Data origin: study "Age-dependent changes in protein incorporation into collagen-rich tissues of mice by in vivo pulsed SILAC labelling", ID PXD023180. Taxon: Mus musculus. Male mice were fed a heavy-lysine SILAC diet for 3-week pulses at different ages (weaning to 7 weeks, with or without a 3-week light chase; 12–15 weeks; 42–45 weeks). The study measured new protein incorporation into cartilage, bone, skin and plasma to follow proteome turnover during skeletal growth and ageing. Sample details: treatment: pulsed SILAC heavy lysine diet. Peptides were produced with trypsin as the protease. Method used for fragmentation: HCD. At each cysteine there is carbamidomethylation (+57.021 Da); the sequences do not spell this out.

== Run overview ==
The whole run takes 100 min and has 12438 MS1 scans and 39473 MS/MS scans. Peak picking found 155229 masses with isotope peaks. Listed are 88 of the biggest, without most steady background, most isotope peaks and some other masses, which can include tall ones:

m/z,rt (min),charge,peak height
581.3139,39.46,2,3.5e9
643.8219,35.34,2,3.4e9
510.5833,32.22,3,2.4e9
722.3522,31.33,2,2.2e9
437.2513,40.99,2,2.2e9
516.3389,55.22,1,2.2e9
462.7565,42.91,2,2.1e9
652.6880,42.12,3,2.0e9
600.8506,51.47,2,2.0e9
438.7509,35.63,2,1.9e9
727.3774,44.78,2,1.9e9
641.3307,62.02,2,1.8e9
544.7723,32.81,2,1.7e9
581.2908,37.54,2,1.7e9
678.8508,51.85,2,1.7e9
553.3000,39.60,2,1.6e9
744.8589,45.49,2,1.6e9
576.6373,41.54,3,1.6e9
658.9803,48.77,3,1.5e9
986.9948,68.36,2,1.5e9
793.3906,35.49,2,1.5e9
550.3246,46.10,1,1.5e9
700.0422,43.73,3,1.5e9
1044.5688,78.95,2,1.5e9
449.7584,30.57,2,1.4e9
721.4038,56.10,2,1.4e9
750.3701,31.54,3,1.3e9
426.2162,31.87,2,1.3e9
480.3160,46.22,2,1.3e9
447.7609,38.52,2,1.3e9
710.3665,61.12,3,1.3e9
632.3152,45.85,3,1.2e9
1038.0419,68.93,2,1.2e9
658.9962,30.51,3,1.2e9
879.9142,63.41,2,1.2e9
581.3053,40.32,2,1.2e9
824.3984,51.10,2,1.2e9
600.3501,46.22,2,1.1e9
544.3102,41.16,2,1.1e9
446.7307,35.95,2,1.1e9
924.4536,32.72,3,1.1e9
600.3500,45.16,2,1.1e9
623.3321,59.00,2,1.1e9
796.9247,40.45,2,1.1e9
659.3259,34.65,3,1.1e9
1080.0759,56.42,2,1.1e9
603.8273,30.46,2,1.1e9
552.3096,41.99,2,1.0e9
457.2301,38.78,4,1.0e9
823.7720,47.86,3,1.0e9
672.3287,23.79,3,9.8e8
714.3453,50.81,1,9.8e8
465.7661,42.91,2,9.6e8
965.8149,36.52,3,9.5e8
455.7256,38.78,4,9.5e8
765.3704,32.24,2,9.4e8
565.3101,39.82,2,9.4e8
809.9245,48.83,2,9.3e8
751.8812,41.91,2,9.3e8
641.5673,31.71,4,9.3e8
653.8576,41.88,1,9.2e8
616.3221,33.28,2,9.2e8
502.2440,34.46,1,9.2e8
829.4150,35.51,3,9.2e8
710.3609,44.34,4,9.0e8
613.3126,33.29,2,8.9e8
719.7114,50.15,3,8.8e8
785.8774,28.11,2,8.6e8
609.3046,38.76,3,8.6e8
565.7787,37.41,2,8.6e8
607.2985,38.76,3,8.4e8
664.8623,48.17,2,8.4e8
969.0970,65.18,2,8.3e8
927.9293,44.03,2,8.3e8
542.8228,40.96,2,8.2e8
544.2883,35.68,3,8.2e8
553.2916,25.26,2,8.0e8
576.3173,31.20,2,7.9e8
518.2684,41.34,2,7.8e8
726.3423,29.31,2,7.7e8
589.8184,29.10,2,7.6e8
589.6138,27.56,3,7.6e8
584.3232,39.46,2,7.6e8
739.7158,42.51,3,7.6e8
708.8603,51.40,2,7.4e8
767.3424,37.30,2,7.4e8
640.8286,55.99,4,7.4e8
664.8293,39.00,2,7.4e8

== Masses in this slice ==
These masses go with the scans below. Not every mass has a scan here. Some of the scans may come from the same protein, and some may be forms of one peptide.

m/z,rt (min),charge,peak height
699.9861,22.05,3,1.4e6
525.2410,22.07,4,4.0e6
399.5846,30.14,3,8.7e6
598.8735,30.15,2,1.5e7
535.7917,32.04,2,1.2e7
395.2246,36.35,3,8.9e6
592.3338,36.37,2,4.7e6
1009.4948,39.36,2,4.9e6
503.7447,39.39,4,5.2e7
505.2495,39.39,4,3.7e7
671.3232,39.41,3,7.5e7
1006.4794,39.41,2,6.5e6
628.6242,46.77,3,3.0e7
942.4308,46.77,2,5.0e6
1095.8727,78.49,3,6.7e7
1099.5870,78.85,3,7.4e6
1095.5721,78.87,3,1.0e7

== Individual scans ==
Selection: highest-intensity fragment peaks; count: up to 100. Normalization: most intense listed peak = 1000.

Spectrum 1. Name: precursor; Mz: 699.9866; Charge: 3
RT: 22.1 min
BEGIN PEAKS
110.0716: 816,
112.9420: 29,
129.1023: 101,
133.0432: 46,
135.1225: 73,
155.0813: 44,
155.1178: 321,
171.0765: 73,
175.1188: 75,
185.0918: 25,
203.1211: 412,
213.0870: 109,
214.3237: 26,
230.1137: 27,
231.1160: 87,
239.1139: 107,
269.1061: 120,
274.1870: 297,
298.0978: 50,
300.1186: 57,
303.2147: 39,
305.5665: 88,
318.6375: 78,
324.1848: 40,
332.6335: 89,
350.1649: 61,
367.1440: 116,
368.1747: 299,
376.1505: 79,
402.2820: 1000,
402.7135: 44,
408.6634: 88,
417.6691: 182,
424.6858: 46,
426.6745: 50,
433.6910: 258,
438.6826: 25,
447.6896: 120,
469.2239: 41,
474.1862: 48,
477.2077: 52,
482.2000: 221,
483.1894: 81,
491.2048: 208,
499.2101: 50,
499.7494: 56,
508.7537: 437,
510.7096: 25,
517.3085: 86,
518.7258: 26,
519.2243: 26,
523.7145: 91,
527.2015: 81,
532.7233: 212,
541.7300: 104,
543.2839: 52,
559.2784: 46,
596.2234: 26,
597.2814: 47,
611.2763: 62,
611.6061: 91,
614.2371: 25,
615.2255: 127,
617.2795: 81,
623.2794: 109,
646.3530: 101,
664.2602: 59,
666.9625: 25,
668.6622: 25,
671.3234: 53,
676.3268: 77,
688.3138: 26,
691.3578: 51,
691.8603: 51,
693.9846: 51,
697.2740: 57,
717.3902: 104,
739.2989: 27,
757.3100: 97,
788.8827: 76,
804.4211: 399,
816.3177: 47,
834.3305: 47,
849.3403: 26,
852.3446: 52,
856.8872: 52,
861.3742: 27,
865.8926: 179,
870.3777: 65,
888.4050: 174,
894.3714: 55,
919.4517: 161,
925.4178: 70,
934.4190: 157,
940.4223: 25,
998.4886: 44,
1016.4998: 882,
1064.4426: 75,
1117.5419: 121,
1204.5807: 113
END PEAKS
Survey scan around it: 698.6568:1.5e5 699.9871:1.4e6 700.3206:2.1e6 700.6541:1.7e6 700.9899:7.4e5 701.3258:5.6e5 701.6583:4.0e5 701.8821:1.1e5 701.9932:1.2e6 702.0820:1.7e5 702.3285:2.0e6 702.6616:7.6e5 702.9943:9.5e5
Explained peaks: immonium H = 110.0716, y1-H2O = 129.1023, immonium C(cam) = 133.0432, internal PD-CO = 185.0918, a2 = 203.1211, internal PD = 213.0870, internal TQ = 230.1137, b2 = 231.1160, internal HT = 239.1139, internal MH = 269.1061, internal CH = 298.0978, internal PDS = 300.1186, y2 = 303.2147, b3-H2O = 350.1649, b3 = 368.1747, y3 = 402.2820, y7++ = 402.7135, b7-H2O++ = 438.6826, b7++ = 447.6896, b4 = 469.2239, b8-H2O++ = 482.2000, b8++ = 491.2048, y9-H2O++ = 499.7494, y9++ = 508.7537, y4 = 517.3085, internal HTQC = 527.2015, b9-H2O++ = 532.7233, b9++ = 541.7300, y10++ = 559.2784, b5 = 597.2814, internal PDSAED = 615.2255, y16+++ = 623.2794, y5 = 646.3530, y17+++ = 666.9625, y12++ = 671.3234, prec-H2O+++ = 693.9846, y6 = 717.3902, b6-H2O = 739.2989, b6 = 757.3100, y7 = 804.4211, y15-H2O++ = 856.8872, y15++ = 865.8926, b7 = 894.3714, y8 = 919.4517, y16-H2O++ = 925.4178, y16++ = 934.4190, y9-H2O = 998.4886, y9 = 1016.4998, b9-H2O = 1064.4426, y10 = 1117.5419, y11 = 1204.5807
Likeliest peptide: VMHTQCHSTPDSAEDVRK (0.99)
Protein: Alpha-2-HS-glycoprotein (Ahsg, P29699)

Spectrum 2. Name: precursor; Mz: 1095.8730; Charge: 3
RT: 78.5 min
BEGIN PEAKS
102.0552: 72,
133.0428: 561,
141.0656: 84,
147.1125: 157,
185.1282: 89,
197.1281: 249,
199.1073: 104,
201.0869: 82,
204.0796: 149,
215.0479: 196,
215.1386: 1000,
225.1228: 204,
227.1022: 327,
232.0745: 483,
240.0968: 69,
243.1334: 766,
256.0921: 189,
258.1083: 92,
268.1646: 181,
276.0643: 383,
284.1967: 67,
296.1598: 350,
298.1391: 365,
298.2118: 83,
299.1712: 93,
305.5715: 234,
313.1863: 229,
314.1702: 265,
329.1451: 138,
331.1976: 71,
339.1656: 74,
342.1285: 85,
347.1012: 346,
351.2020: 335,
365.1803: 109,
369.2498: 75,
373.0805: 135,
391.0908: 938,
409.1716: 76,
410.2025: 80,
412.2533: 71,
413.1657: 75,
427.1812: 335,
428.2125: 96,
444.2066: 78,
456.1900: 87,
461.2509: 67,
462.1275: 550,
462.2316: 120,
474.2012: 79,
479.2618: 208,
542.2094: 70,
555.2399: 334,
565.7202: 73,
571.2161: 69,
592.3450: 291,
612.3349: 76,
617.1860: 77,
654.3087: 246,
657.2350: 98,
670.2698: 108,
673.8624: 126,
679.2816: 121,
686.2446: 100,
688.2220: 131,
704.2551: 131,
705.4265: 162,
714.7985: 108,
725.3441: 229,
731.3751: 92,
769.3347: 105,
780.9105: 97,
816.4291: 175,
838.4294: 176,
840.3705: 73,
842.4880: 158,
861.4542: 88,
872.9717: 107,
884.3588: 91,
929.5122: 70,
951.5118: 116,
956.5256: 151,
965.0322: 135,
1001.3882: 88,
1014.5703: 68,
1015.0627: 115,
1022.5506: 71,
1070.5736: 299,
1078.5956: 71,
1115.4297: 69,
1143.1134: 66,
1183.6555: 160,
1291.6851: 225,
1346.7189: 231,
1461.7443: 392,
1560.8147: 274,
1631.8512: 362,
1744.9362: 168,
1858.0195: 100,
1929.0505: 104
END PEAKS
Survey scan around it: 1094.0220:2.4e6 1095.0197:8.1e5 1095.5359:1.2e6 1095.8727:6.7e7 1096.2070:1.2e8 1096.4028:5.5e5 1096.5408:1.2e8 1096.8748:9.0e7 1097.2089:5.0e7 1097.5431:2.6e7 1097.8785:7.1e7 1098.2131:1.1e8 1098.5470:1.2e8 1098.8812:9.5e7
Explained peaks: a1 = 102.0552, immonium C(cam) = 133.0428, y1 = 147.1125, internal LA = 185.1282, internal PE-CO = 199.1073, internal EA = 201.0869, internal AC-CO = 204.0796, a2 = 215.1386, b2-H2O = 225.1228, internal PE = 227.1022, internal AC = 232.0745, internal EQ-H2O = 240.0968, b2 = 243.1334, internal EQ = 258.1083, internal CD = 276.0643, internal VAL = 284.1967, b3-H2O = 296.1598, internal PEA = 298.1391, internal ALL = 298.2118, internal QVA = 299.1712, b3 = 314.1702, internal AEQ = 329.1451, internal DPE = 342.1285, internal ACD = 347.1012, y3 = 351.2020, internal ALLA = 369.2498, internal CDD = 391.0908, internal QVAL = 412.2533, internal DPEA = 413.1657, internal PEAE = 427.1812, internal AEQV = 428.2125, b4-H2O = 456.1900, y4-H2O = 461.2509, internal ACDD = 462.1275, y4-NH3 = 462.2316, b4 = 474.2012, y4 = 479.2618, internal PEAEQ = 555.2399, b5-H2O = 571.2161, y5 = 592.3450, internal PEAEQV = 654.3087, y11++ = 673.8624, b6-H2O = 686.2446, b6 = 704.2551, y6 = 705.4265, y12++ = 731.3751, y13++ = 780.9105, y14++ = 816.4291, y7 = 842.4880, y15++ = 872.9717, y16++ = 929.5122, y8 = 956.5256, y17++ = 965.0322, b9 = 1001.3882, y18++ = 1014.5703, y9 = 1070.5736, y19++ = 1078.5956, y20++ = 1143.1134, y10 = 1183.6555, y23++ = 1291.6851, y11 = 1346.7189, y12 = 1461.7443, y13 = 1560.8147, y14 = 1631.8512, y15 = 1744.9362, y16 = 1858.0195, y17 = 1929.0505
Likeliest peptide: ELACDDPEAEQVALLAVDYLNNHLLQGFK (0.99)
Protein: Alpha-2-HS-glycoprotein (Ahsg, P29699)

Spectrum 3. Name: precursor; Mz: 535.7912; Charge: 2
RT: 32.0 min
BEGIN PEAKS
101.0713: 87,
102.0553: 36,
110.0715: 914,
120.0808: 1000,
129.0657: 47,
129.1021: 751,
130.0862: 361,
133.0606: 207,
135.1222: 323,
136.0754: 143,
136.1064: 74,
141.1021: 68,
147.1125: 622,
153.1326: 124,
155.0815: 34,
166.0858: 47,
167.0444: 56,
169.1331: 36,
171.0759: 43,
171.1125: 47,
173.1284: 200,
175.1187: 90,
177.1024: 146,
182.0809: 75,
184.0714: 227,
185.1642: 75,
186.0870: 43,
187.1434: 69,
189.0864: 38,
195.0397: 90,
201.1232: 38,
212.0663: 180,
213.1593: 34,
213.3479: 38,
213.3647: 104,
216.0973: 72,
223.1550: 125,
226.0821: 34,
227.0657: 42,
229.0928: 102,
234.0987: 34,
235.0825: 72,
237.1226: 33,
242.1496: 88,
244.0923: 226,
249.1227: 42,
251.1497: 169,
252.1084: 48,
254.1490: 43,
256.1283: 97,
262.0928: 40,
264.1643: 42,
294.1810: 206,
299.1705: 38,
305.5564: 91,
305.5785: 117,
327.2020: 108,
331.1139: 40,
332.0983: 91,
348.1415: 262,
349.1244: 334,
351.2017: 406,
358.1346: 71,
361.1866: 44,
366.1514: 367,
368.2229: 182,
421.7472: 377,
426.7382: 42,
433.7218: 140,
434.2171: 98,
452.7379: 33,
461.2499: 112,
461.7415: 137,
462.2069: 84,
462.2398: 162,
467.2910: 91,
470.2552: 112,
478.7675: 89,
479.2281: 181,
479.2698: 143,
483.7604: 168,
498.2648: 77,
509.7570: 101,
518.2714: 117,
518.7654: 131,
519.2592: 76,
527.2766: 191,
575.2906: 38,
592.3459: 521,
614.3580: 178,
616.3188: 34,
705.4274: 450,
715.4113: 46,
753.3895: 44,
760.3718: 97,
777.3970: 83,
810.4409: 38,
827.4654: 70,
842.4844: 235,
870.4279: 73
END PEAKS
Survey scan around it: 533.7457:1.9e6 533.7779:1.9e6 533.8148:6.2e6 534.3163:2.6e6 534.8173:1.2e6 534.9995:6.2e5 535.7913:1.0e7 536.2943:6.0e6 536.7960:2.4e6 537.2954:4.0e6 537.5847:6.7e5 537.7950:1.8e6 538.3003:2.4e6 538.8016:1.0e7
Against scan 2, the neutral mass is about 2215.03 Da lighter. Shared peaks include that scan's y1, y3, y5, y6 and y7.
Explained peaks: immonium Q = 101.0713, immonium H = 110.0715, immonium F = 120.0808, y1-H2O = 129.1021, y1-NH3 = 130.0862, y1 = 147.1125, internal QG = 186.0870, b2-NH3 = 212.0663, internal HL-CO = 223.1550, b2 = 229.0928, internal LQ = 242.1496, internal HL = 251.1497, internal NH = 252.1084, y2 = 294.1810, internal LQG = 299.1705, b3-H2O = 348.1415, b3-NH3 = 349.1244, y3 = 351.2017, b3 = 366.1514, y7++ = 421.7472, y4-H2O = 461.2499, b4-NH3 = 462.2069, y8-NH3++ = 470.2552, y8++ = 478.7675, prec-NH3++ = 527.2766, b5-NH3 = 575.2906, y5 = 592.3459, y6 = 705.4274, b7-NH3 = 760.3718, b7 = 777.3970, y7 = 842.4844
Likeliest peptide: NNHLLQGFK (0.99)
Protein: Alpha-2-HS-glycoprotein (Ahsg, P29699)

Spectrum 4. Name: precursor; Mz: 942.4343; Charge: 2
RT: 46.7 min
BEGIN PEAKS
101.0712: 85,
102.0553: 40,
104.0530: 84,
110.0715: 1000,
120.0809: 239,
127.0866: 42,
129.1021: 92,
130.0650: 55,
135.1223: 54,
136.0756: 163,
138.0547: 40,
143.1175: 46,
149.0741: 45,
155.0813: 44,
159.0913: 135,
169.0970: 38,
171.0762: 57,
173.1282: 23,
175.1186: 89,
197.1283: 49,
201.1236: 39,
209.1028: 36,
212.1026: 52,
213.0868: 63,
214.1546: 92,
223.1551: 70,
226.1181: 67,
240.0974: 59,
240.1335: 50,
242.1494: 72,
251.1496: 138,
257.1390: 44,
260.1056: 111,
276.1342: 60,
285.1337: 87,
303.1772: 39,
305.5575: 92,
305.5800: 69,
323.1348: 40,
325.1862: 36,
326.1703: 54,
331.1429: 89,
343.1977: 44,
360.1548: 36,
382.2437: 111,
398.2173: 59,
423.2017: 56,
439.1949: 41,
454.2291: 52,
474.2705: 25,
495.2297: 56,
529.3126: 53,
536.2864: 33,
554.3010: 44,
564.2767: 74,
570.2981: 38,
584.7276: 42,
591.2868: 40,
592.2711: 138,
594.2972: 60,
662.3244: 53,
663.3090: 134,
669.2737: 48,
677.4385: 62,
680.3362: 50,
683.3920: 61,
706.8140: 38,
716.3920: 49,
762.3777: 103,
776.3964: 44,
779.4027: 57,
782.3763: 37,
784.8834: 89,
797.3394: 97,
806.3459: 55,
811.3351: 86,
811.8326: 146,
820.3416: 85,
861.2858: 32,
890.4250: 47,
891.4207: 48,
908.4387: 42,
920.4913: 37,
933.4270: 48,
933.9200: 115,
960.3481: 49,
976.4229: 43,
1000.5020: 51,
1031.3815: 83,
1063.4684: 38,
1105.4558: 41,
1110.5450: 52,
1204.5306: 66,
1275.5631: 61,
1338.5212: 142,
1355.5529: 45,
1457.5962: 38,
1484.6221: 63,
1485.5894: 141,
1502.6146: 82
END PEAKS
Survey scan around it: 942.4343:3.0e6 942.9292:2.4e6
Explained peaks: a1 = 101.0712, immonium E = 102.0553, immonium H = 110.0715, immonium F = 120.0809, internal HA = 209.1028, a2 = 214.1546, internal HI-CO = 223.1551, b2 = 242.1494, internal HI = 251.1496, internal FH-CO = 257.1390, internal FH = 285.1337, b3-H2O = 325.1862, b3-NH3 = 326.1703, b3 = 343.1977, y3 = 382.2437, internal FHI = 398.2173, internal TEHA = 439.1949, b4-H2O = 454.2291, y4 = 529.3126, b5-H2O = 591.2868, b5-NH3 = 592.2711, b6-H2O = 662.3244, b6-NH3 = 663.3090, b12-H2O++ = 669.2737, b6 = 680.3362, y12++ = 706.8140, b7-NH3 = 762.3777, b7 = 779.4027, b14-H2O++ = 811.3351, b14-NH3++ = 811.8326, b14++ = 820.3416, b8-H2O = 890.4250, b8-NH3 = 891.4207, b8 = 908.4387, prec-H2O++ = 933.4270, prec-NH3++ = 933.9200, y8 = 976.4229, b10-NH3 = 1063.4684, y9 = 1105.4558, y10 = 1204.5306, y11 = 1275.5631, b12-NH3 = 1338.5212, b12 = 1355.5529, b13-H2O = 1484.6221, b13-NH3 = 1485.5894, b13 = 1502.6146
Likeliest peptide: QLTEHAVEGDCDFHIL (0.99)
Protein: Alpha-2-HS-glycoprotein (Ahsg, P29699)

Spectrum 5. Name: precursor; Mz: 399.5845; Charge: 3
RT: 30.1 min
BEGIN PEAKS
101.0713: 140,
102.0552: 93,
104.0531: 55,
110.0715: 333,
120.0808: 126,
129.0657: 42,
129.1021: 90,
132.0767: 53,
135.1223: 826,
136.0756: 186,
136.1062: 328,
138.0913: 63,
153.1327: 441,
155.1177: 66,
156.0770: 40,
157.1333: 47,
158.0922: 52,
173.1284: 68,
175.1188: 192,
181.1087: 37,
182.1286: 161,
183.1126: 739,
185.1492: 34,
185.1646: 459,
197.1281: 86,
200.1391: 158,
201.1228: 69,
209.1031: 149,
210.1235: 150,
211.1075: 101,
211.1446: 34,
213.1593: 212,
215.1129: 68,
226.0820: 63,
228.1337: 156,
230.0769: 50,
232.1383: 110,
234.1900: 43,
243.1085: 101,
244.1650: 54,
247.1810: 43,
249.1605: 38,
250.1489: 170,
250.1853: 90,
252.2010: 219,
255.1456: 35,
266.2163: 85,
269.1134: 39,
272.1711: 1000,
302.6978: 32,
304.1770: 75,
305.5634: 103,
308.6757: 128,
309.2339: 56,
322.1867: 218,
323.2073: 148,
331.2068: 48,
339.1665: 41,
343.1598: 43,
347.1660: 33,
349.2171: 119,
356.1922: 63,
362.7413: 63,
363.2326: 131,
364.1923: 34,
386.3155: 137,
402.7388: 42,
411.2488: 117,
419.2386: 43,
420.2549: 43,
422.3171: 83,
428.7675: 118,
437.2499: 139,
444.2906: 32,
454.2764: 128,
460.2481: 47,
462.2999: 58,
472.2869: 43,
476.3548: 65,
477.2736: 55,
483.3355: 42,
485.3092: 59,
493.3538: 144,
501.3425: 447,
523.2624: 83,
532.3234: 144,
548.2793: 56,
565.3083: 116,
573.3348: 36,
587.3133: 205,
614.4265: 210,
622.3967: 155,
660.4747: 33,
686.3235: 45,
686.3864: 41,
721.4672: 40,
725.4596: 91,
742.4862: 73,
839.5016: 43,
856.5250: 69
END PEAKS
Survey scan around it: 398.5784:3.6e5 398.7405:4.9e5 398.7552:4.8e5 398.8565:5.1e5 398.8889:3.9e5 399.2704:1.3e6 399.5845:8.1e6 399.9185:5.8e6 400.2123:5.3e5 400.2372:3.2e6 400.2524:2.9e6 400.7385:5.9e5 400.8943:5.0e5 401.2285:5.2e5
Explained peaks: a1 = 101.0713, y1-H2O = 135.1223, y1-NH3 = 136.1062, y1 = 153.1327, y3-NH3++ = 185.1492, a2 = 200.1391, b2-H2O = 210.1235, b2-NH3 = 211.1075, b2 = 228.1337, y2-H2O = 234.1900, y2 = 252.2010, b3-H2O = 323.2073, internal DK[Label:13C(6)]V = 349.2171, internal LNQ = 356.1922, y6-H2O++ = 362.7413, y6-NH3++ = 363.2326, y3 = 386.3155, y7-NH3++ = 420.2549, y7++ = 428.7675, b4-H2O = 437.2499, internal IDK[Label:13C(6)]V = 462.2999, y4-H2O = 483.3355, y8++ = 485.3092, y4 = 501.3425, b5-H2O = 565.3083, y5 = 614.4265, y6-NH3 = 725.4596, y6 = 742.4862, y7-NH3 = 839.5016, y7 = 856.5250
Likeliest peptide: QVLNQIDK[Label:13C(6)]VK[Label:13C(6)] (0.99)
Protein: Alpha-2-HS-glycoprotein (Ahsg, P29699)

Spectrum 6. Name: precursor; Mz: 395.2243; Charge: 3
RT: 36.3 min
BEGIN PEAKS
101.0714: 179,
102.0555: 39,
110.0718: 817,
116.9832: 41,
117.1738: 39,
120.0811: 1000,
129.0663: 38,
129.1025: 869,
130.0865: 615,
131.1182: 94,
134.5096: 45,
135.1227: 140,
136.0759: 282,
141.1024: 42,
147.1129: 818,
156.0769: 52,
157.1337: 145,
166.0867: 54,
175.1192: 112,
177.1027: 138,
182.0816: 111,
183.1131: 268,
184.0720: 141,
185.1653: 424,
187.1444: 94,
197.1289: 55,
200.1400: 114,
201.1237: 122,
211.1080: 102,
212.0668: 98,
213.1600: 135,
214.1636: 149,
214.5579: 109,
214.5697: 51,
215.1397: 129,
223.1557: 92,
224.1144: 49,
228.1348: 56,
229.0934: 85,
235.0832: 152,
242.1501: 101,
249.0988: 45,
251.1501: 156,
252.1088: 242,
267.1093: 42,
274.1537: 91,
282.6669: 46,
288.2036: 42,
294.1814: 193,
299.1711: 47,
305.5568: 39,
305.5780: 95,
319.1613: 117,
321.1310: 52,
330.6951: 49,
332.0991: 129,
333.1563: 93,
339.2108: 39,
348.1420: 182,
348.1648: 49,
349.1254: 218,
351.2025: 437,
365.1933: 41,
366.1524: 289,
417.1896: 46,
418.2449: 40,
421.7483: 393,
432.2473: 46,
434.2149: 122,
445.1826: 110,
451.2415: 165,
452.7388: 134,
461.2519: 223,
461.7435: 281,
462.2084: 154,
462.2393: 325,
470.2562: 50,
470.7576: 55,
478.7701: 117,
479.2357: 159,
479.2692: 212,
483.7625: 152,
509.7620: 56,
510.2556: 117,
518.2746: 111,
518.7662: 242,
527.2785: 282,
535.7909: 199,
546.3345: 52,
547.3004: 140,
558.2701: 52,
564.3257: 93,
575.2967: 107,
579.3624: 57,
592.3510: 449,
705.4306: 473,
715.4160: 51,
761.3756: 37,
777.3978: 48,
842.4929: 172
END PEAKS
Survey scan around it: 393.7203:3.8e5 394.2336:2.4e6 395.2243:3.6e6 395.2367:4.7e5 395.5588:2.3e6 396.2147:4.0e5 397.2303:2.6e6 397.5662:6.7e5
Relative to scan 3, this peptide measures about 113.08 Da heavier. The peaks in common include scan 3's y1, y2, y3, y5, y6, y7, y7++ and y8++. Moved by the same mass: scan 3's b3 to 479.2357 (b4 here).
Explained peaks: immonium Q = 101.0714, immonium H = 110.0718, immonium F = 120.0811, y1-H2O = 129.1025, y1-NH3 = 130.0865, y1 = 147.1129, a2 = 200.1400, b2-NH3 = 211.1080, internal HL-CO = 223.1557, internal NH-CO = 224.1144, b2 = 228.1348, internal NN = 229.0934, internal LQ = 242.1501, internal HL = 251.1501, internal NH = 252.1088, y2 = 294.1814, internal LQG = 299.1711, internal QGF = 333.1563, y3 = 351.2025, internal NHL = 365.1933, internal NNH = 366.1524, y7++ = 421.7483, a4 = 451.2415, y4-H2O = 461.2519, b4-NH3 = 462.2084, y4-NH3 = 462.2393, y8-NH3++ = 470.2562, y8-NH3++ iso1 = 470.7576, y8++ = 478.7701, b4 = 479.2357, y9-NH3++ = 527.2785, y9++ = 535.7909, b5-NH3 = 575.2967, y5 = 592.3510, y6 = 705.4306, y7 = 842.4929
Likeliest peptide: LNNHLLQGFK (0.99)
Protein: Alpha-2-HS-glycoprotein (Ahsg, P29699)

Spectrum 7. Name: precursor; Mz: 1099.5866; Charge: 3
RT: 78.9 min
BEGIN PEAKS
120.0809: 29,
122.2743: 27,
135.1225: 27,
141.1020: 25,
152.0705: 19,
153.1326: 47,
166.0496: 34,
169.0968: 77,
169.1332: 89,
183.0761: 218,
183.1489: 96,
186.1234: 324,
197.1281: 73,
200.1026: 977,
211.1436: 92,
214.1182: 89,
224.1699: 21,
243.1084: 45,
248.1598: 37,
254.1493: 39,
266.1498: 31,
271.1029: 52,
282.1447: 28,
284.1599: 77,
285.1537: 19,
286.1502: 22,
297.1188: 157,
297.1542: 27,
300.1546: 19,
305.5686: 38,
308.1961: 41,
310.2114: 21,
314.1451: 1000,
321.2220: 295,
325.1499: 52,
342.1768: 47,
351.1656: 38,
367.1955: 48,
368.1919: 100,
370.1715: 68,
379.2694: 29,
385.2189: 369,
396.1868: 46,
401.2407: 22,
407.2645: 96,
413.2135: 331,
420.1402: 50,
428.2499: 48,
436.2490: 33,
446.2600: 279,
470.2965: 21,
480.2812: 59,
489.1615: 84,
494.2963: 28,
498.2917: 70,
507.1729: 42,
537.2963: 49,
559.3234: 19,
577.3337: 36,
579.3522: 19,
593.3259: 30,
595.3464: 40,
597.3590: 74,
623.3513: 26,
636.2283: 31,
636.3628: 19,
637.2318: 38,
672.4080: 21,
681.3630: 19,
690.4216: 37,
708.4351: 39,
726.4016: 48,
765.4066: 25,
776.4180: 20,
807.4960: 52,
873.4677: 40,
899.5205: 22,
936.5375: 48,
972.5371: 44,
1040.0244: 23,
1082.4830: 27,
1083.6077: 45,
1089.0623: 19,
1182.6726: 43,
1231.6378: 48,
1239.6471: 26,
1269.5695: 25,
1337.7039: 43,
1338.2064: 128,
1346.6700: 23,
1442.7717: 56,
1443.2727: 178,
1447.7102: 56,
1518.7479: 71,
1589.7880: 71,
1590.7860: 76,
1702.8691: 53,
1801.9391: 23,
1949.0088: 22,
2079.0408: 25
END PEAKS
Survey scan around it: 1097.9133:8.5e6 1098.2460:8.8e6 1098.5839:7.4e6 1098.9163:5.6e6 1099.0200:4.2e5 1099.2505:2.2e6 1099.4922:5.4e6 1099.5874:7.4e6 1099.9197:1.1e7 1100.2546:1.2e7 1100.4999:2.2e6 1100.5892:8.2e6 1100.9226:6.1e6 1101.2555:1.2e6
Explained peaks: immonium F = 120.0809, y1-H2O = 135.1225, internal PA-CO = 141.1020, y1 = 153.1326, internal PA = 169.0968, internal VP-CO = 169.1332, b2-NH3 = 183.0761, internal PL-CO = 183.1489, internal NV-CO = 186.1234, internal VP = 197.1281, b2 = 200.1026, internal PL = 211.1436, internal NV = 214.1182, y2 = 224.1699, internal QN = 243.1084, internal PVS-H2O = 266.1498, internal PVS = 284.1599, a3 = 286.1502, b3-NH3 = 297.1188, internal PLP = 308.1961, internal VPL = 310.2114, b3 = 314.1451, y3 = 321.2220, internal QNV = 342.1768, a4 = 385.2189, b4-NH3 = 396.1868, internal VSTL = 401.2407, internal VPLP = 407.2645, b4 = 413.2135, y4 = 436.2490, internal PLPVS = 494.2963, internal PVSTL = 498.2917, y5 = 537.2963, internal PLPVST = 595.3464, internal PVSTLV = 597.3590, b6 = 623.3513, y6 = 636.3628, y7 = 765.4066, y8 = 899.5205, y20++ = 1089.0623, y11 = 1231.6378, y23++ = 1239.6471, y25++ = 1337.7039, y25++ iso1 = 1338.2064, y12 = 1346.6700, y27++ = 1442.7717, y27++ iso1 = 1443.2727, y13 = 1447.7102, y14 = 1518.7479, y15 = 1589.7880, y15 iso1 = 1590.7860, y16 = 1702.8691, y17 = 1801.9391, y18 = 1949.0088
Likeliest peptide: AQNVPLPVSTLVEFVIAATDCTAK[Label:13C(6)]EVTDPAK[Label:13C(6)] (0.99)
Protein: Alpha-2-HS-glycoprotein (Ahsg, P29699)

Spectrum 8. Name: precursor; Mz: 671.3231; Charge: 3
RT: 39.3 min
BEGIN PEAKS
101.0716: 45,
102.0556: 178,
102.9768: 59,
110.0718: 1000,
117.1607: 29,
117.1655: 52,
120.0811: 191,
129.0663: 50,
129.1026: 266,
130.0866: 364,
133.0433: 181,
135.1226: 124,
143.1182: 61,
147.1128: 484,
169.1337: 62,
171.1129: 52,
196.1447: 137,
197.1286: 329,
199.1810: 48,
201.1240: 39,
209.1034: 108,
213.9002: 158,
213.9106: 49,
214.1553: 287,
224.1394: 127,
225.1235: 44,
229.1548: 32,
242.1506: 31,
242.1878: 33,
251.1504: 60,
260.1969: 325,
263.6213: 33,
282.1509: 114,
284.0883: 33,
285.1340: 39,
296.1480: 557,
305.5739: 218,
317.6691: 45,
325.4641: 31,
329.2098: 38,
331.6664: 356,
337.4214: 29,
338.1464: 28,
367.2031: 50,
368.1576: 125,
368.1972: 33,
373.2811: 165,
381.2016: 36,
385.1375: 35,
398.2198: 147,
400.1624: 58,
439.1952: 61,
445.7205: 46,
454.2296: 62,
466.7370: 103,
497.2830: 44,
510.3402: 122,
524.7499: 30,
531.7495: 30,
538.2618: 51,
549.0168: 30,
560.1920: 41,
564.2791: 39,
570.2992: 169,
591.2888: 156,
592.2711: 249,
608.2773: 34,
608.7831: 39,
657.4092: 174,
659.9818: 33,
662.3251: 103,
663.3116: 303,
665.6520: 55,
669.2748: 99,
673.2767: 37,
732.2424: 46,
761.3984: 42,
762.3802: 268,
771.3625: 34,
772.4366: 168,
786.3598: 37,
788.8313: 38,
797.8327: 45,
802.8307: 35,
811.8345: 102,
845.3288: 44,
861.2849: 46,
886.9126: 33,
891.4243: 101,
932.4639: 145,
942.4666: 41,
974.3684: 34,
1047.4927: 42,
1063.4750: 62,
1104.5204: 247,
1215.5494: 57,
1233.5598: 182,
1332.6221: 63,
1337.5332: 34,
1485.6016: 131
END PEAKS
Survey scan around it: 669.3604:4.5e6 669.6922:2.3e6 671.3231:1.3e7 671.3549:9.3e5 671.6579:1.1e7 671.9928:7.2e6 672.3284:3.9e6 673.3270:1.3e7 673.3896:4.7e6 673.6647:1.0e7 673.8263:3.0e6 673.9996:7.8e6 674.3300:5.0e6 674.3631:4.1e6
Against scan 4, this peptide measures about 128.09 Da heavier. Shared peaks include scan 4's b2. Shifted by that mass: that scan's y3 to 510.3402 (y4 here), y4 to 657.4092 (y5 here), y8 to 1104.5204 (y9 here), y9 to 1233.5598 (y10 here), y10 to 1332.6221 (y11 here).
Explained peaks: a1 = 101.0716, immonium E = 102.0556, immonium H = 110.0718, immonium F = 120.0811, y1-H2O = 129.1026, y1-NH3 = 130.0866, immonium C(cam) = 133.0433, internal AV-CO = 143.1182, y1 = 147.1128, internal AV = 171.1129, internal HA = 209.1034, a2 = 214.1553, b2-H2O = 224.1394, b2-NH3 = 225.1235, b2 = 242.1506, y2-H2O = 242.1878, internal HI = 251.1504, y2 = 260.1969, internal FH = 285.1340, b5-H2O++ = 296.1480, y5++ = 329.2098, b6-H2O++ = 331.6664, internal EHA = 338.1464, internal TEH = 368.1576, y3 = 373.2811, b7-H2O++ = 381.2016, internal FHI = 398.2198, internal DFH = 400.1624, internal TEHA = 439.1952, b8-H2O++ = 445.7205, b4-H2O = 454.2296, y7++ = 466.7370, y4 = 510.3402, b10-H2O++ = 531.7495, internal CDFH = 560.1920, b5-H2O = 591.2888, b5-NH3 = 592.2711, y10-H2O++ = 608.2773, y10-H2O++ iso1 = 608.7831, y5 = 657.4092, b6-H2O = 662.3251, b6-NH3 = 663.3116, prec-NH3+++ = 665.6520, b12-H2O++ = 669.2748, b7-H2O = 761.3984, b7-NH3 = 762.3802, y6 = 772.4366, b14-NH3++ = 811.8345, b8-NH3 = 891.4243, y7 = 932.4639, y8 = 1047.4927, b10-NH3 = 1063.4750, y9 = 1104.5204, y10-H2O = 1215.5494, y10 = 1233.5598, y11 = 1332.6221, b12-H2O = 1337.5332, b13-NH3 = 1485.6016
Likeliest peptide: QLTEHAVEGDCDFHILK (0.99)
Protein: Alpha-2-HS-glycoprotein (Ahsg, P29699)

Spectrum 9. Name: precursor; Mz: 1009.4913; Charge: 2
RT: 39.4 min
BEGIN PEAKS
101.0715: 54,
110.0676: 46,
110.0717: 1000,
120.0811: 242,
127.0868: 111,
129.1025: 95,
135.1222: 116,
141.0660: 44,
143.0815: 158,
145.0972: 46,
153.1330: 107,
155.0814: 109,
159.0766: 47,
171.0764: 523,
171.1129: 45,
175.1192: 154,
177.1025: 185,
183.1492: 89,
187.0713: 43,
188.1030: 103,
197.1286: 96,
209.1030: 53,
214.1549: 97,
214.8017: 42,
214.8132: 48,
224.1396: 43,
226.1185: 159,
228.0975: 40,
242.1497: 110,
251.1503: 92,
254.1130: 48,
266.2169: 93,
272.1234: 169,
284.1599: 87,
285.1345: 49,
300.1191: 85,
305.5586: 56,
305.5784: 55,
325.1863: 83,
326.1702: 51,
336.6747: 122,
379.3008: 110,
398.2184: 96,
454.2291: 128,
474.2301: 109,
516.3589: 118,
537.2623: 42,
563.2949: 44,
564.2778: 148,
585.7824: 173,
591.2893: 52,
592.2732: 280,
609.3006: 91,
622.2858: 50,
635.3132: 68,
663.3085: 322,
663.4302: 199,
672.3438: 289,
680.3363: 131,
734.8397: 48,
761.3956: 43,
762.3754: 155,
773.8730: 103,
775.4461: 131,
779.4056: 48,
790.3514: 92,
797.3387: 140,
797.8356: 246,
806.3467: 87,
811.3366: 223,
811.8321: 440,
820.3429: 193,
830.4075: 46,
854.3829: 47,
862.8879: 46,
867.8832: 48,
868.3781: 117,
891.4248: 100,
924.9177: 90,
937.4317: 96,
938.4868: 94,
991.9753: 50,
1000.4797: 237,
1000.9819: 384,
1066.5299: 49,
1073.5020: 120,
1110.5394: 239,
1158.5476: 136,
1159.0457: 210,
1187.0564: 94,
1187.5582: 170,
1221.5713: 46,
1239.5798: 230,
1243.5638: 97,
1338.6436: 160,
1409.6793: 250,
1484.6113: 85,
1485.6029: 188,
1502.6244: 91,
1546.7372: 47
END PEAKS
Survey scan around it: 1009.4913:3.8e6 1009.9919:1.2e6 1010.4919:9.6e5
Against scan 8, this peptide measures about 6.02 Da heavier. Recurring here: that scan's b2. Moved by the same mass: scan 8's y1 to 153.1330, y2 to 266.2169, y3 to 379.3008, y4 to 516.3589, y5 to 663.4302.
Explained peaks: a1 = 101.0715, immonium H = 110.0717, immonium F = 120.0811, y1-H2O = 135.1222, y1 = 153.1330, internal EG-CO = 159.0766, internal AV = 171.1129, internal EG = 187.0713, internal HA = 209.1030, a2 = 214.1549, b2-H2O = 224.1396, b2 = 242.1497, internal HI = 251.1503, y2 = 266.2169, internal FH = 285.1345, b3-H2O = 325.1863, b3-NH3 = 326.1702, y3 = 379.3008, internal FHI = 398.2184, b4-H2O = 454.2291, b9-H2O++ = 474.2301, y4 = 516.3589, b5-H2O = 591.2893, b5-NH3 = 592.2732, b5 = 609.3006, b6-NH3 = 663.3085, y5 = 663.4302, b6 = 680.3363, b7-H2O = 761.3956, b7-NH3 = 762.3754, y13++ = 773.8730, b7 = 779.4056, b14-H2O++ = 811.3366, b14-NH3++ = 811.8321, b14++ = 820.3429, b15-H2O++ = 867.8832, b15-NH3++ = 868.3781, b8-NH3 = 891.4248, b16-NH3++ = 924.9177, y7 = 938.4868, prec-H2O++ = 1000.4797, prec-NH3++ = 1000.9819, y9 = 1110.5394, y10-H2O = 1221.5713, y10 = 1239.5798, y11 = 1338.6436, y12 = 1409.6793, b13-H2O = 1484.6113, b13-NH3 = 1485.6029, b13 = 1502.6244, y13 = 1546.7372
Likeliest peptide: QLTEHAVEGDCDFHILK[Label:13C(6)] (0.99)
Protein: Alpha-2-HS-glycoprotein (Ahsg, P29699)

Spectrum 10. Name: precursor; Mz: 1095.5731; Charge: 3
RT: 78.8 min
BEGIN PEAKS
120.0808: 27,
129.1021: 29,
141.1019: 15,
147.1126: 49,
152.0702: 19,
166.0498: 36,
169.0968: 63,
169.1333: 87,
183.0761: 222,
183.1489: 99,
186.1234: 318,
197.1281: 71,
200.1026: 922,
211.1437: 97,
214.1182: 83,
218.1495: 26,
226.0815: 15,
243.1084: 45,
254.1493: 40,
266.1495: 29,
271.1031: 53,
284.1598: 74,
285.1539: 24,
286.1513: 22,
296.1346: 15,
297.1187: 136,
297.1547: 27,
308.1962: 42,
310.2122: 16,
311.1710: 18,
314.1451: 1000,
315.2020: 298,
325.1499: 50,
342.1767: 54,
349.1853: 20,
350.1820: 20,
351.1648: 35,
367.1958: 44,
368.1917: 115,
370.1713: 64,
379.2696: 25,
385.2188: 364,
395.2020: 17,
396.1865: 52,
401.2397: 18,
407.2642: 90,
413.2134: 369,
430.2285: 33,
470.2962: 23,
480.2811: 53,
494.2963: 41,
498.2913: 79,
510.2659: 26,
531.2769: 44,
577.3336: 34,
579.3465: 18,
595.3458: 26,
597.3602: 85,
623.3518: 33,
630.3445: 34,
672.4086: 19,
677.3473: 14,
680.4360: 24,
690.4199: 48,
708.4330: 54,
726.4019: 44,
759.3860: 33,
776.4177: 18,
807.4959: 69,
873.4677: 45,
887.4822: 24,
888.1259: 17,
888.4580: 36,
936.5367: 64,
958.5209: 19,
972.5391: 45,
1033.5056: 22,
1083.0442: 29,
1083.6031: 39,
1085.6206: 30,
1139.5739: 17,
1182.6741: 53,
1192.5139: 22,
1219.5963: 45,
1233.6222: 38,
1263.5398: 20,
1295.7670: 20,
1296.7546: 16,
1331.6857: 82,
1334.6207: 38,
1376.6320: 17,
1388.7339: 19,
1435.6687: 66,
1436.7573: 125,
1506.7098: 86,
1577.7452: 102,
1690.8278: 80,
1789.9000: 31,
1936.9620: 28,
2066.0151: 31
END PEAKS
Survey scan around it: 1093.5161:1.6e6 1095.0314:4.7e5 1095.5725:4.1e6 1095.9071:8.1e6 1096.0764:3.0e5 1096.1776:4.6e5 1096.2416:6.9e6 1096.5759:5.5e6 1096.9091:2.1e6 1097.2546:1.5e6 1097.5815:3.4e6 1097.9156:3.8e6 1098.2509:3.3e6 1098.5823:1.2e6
Compared with scan 7, the neutral mass is about 12.04 Da lighter. The peaks in common include scan 7's b2, b3, b4 and b6. Shifted by that mass: scan 7's y8 to 887.4822, y11 to 1219.5963, y12 to 1334.6207, y13 to 1435.6687, y14 to 1506.7098.
Explained peaks: immonium F = 120.0808, y1-H2O = 129.1021, internal PA-CO = 141.1019, y1 = 147.1126, internal PA = 169.0968, internal VP-CO = 169.1333, b2-NH3 = 183.0761, internal PL-CO = 183.1489, internal NV-CO = 186.1234, internal VP = 197.1281, b2 = 200.1026, internal PL = 211.1437, internal NV = 214.1182, y2 = 218.1495, internal QN = 243.1084, internal PVS-H2O = 266.1495, internal PVS = 284.1598, a3 = 286.1513, b3-H2O = 296.1346, b3-NH3 = 297.1187, internal PLP = 308.1962, internal VPL = 310.2122, internal NVP = 311.1710, b3 = 314.1451, y3 = 315.2020, internal QNV = 342.1767, a4 = 385.2188, b4-H2O = 395.2020, b4-NH3 = 396.1865, internal VSTL = 401.2397, internal VPLP = 407.2642, b4 = 413.2134, y4 = 430.2285, internal PLPVS = 494.2963, internal PVSTL = 498.2913, b5 = 510.2659, y5 = 531.2769, internal PLPVST = 595.3458, internal PVSTLV = 597.3602, b6 = 623.3518, y6 = 630.3445, y7 = 759.3860, y8 = 887.4822, y9 = 958.5209, y19++ = 1033.5056, y20++ = 1083.0442, y21++ = 1139.5739, y11 = 1219.5963, y23++ = 1233.6222, y25++ = 1331.6857, y12 = 1334.6207, y13 = 1435.6687, y27++ = 1436.7573, y14 = 1506.7098, y15 = 1577.7452, y16 = 1690.8278, y17 = 1789.9000, y18 = 1936.9620, y19 = 2066.0151
Likeliest peptide: AQNVPLPVSTLVEFVIAATDCTAKEVTDPAK (0.99)
Protein: Alpha-2-HS-glycoprotein (Ahsg, P29699)

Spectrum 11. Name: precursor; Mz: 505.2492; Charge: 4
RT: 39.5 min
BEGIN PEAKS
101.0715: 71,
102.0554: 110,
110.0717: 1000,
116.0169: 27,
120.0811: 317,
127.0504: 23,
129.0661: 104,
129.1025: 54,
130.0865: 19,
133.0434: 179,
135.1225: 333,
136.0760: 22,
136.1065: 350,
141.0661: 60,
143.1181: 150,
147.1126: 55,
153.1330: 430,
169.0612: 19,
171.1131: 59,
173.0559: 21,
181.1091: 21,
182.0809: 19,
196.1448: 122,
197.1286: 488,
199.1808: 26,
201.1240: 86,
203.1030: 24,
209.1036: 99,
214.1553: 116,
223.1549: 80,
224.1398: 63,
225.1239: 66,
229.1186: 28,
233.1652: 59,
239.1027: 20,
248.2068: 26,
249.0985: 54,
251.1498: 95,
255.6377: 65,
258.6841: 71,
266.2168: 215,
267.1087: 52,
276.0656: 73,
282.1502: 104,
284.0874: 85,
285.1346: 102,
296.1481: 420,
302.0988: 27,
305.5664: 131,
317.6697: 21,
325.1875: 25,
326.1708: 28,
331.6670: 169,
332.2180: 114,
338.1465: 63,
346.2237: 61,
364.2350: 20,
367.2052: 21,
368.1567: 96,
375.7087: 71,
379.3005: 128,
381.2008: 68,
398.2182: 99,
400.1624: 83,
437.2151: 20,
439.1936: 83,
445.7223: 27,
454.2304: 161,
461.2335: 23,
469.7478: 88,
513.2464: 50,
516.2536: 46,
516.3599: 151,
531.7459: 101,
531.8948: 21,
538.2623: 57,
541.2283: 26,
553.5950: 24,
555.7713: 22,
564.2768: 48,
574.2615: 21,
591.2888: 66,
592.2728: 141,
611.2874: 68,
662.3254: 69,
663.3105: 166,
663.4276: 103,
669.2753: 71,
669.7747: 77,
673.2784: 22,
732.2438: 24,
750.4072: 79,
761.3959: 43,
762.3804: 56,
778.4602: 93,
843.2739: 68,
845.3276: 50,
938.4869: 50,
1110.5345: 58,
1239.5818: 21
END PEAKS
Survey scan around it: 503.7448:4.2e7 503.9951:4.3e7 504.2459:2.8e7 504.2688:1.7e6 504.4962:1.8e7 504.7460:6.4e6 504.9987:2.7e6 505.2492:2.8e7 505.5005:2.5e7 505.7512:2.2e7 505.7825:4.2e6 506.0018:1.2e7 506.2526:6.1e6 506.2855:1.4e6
The same neutral mass as scan 9, in a different charge state and at about the same time. Recurring here: scan 9's y1, y2, y3, y4, y5, y7, y9 and y10.
Explained peaks: a1 = 101.0715, immonium E = 102.0554, immonium H = 110.0717, immonium F = 120.0811, immonium C(cam) = 133.0434, y1-H2O = 135.1225, y1-NH3 = 136.1065, internal AV-CO = 143.1181, y1 = 153.1330, internal AV = 171.1131, internal GD = 173.0559, internal HA-CO = 181.1091, internal VE-CO = 201.1240, internal HA = 209.1036, a2 = 214.1553, internal HI-CO = 223.1549, b2-H2O = 224.1398, b2-NH3 = 225.1239, internal VE = 229.1186, y2-H2O = 248.2068, internal EH-H2O = 249.0985, internal HI = 251.1498, y4++ = 258.6841, y2 = 266.2168, internal EH = 267.1087, internal DC = 276.0656, internal EGD-H2O = 284.0874, internal FH = 285.1346, b5-H2O++ = 296.1481, internal EGD = 302.0988, b3-H2O = 325.1875, b3-NH3 = 326.1708, b6-H2O++ = 331.6670, y5++ = 332.2180, internal EHA = 338.1465, internal HIL = 364.2350, internal TEH = 368.1567, y3 = 379.3005, b7-H2O++ = 381.2008, internal FHI = 398.2182, internal DFH = 400.1624, internal EHAV = 437.2151, internal TEHA = 439.1936, b8-H2O++ = 445.7223, b4-H2O = 454.2304, y7-NH3++ = 461.2335, y7++ = 469.7478, internal DFHI = 513.2464, y13+++ = 516.2536, y4 = 516.3599, b10-H2O++ = 531.7459, y9++ = 555.7713, b5-H2O = 591.2888, b5-NH3 = 592.2728, y10-H2O++ = 611.2874, b6-H2O = 662.3254, b6-NH3 = 663.3105, y5 = 663.4276, b12-H2O++ = 669.2753, b12-H2O++ iso1 = 669.7747, b7-H2O = 761.3959, b7-NH3 = 762.3804, y6 = 778.4602, y7 = 938.4869, y9 = 1110.5345, y10 = 1239.5818
Likeliest peptide: QLTEHAVEGDCDFHILK[Label:13C(6)] (0.99)
Protein: Alpha-2-HS-glycoprotein (Ahsg, P29699)

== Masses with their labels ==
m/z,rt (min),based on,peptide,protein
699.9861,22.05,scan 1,VMHTQCHSTPDSAEDVRK,Ahsg
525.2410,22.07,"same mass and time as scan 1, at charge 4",VMHTQCHSTPDSAEDVRK,Ahsg
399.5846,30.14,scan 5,QVLNQIDK[Label:13C(6)]VK[Label:13C(6)],Ahsg
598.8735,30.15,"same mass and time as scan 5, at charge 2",QVLNQIDK[Label:13C(6)]VK[Label:13C(6)],Ahsg
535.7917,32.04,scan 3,NNHLLQGFK,Ahsg
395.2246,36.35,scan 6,LNNHLLQGFK,Ahsg
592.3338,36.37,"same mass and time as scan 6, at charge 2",LNNHLLQGFK,Ahsg
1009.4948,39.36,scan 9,QLTEHAVEGDCDFHILK[Label:13C(6)],Ahsg
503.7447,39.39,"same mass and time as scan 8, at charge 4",QLTEHAVEGDCDFHILK,Ahsg
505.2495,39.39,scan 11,QLTEHAVEGDCDFHILK[Label:13C(6)],Ahsg
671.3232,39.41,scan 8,QLTEHAVEGDCDFHILK,Ahsg
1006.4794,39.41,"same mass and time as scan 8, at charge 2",QLTEHAVEGDCDFHILK,Ahsg
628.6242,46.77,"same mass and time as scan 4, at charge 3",QLTEHAVEGDCDFHIL,Ahsg
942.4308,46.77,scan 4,QLTEHAVEGDCDFHIL,Ahsg
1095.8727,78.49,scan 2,ELACDDPEAEQVALLAVDYLNNHLLQGFK,Ahsg
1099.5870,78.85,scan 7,AQNVPLPVSTLVEFVIAATDCTAK[Label:13C(6)]EVTDPAK[Label:13C(6)],Ahsg
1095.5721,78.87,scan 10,AQNVPLPVSTLVEFVIAATDCTAKEVTDPAK,Ahsg

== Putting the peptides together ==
- Scans 1, 2, 3, 4, 5, 6, 7, 8, 9, 10 and 11: 8 peptides of Alpha-2-HS-glycoprotein (Ahsg, P29699). These scans cover residues 29-67, 104-120, 127-144 and 188-218 of its 345 residues.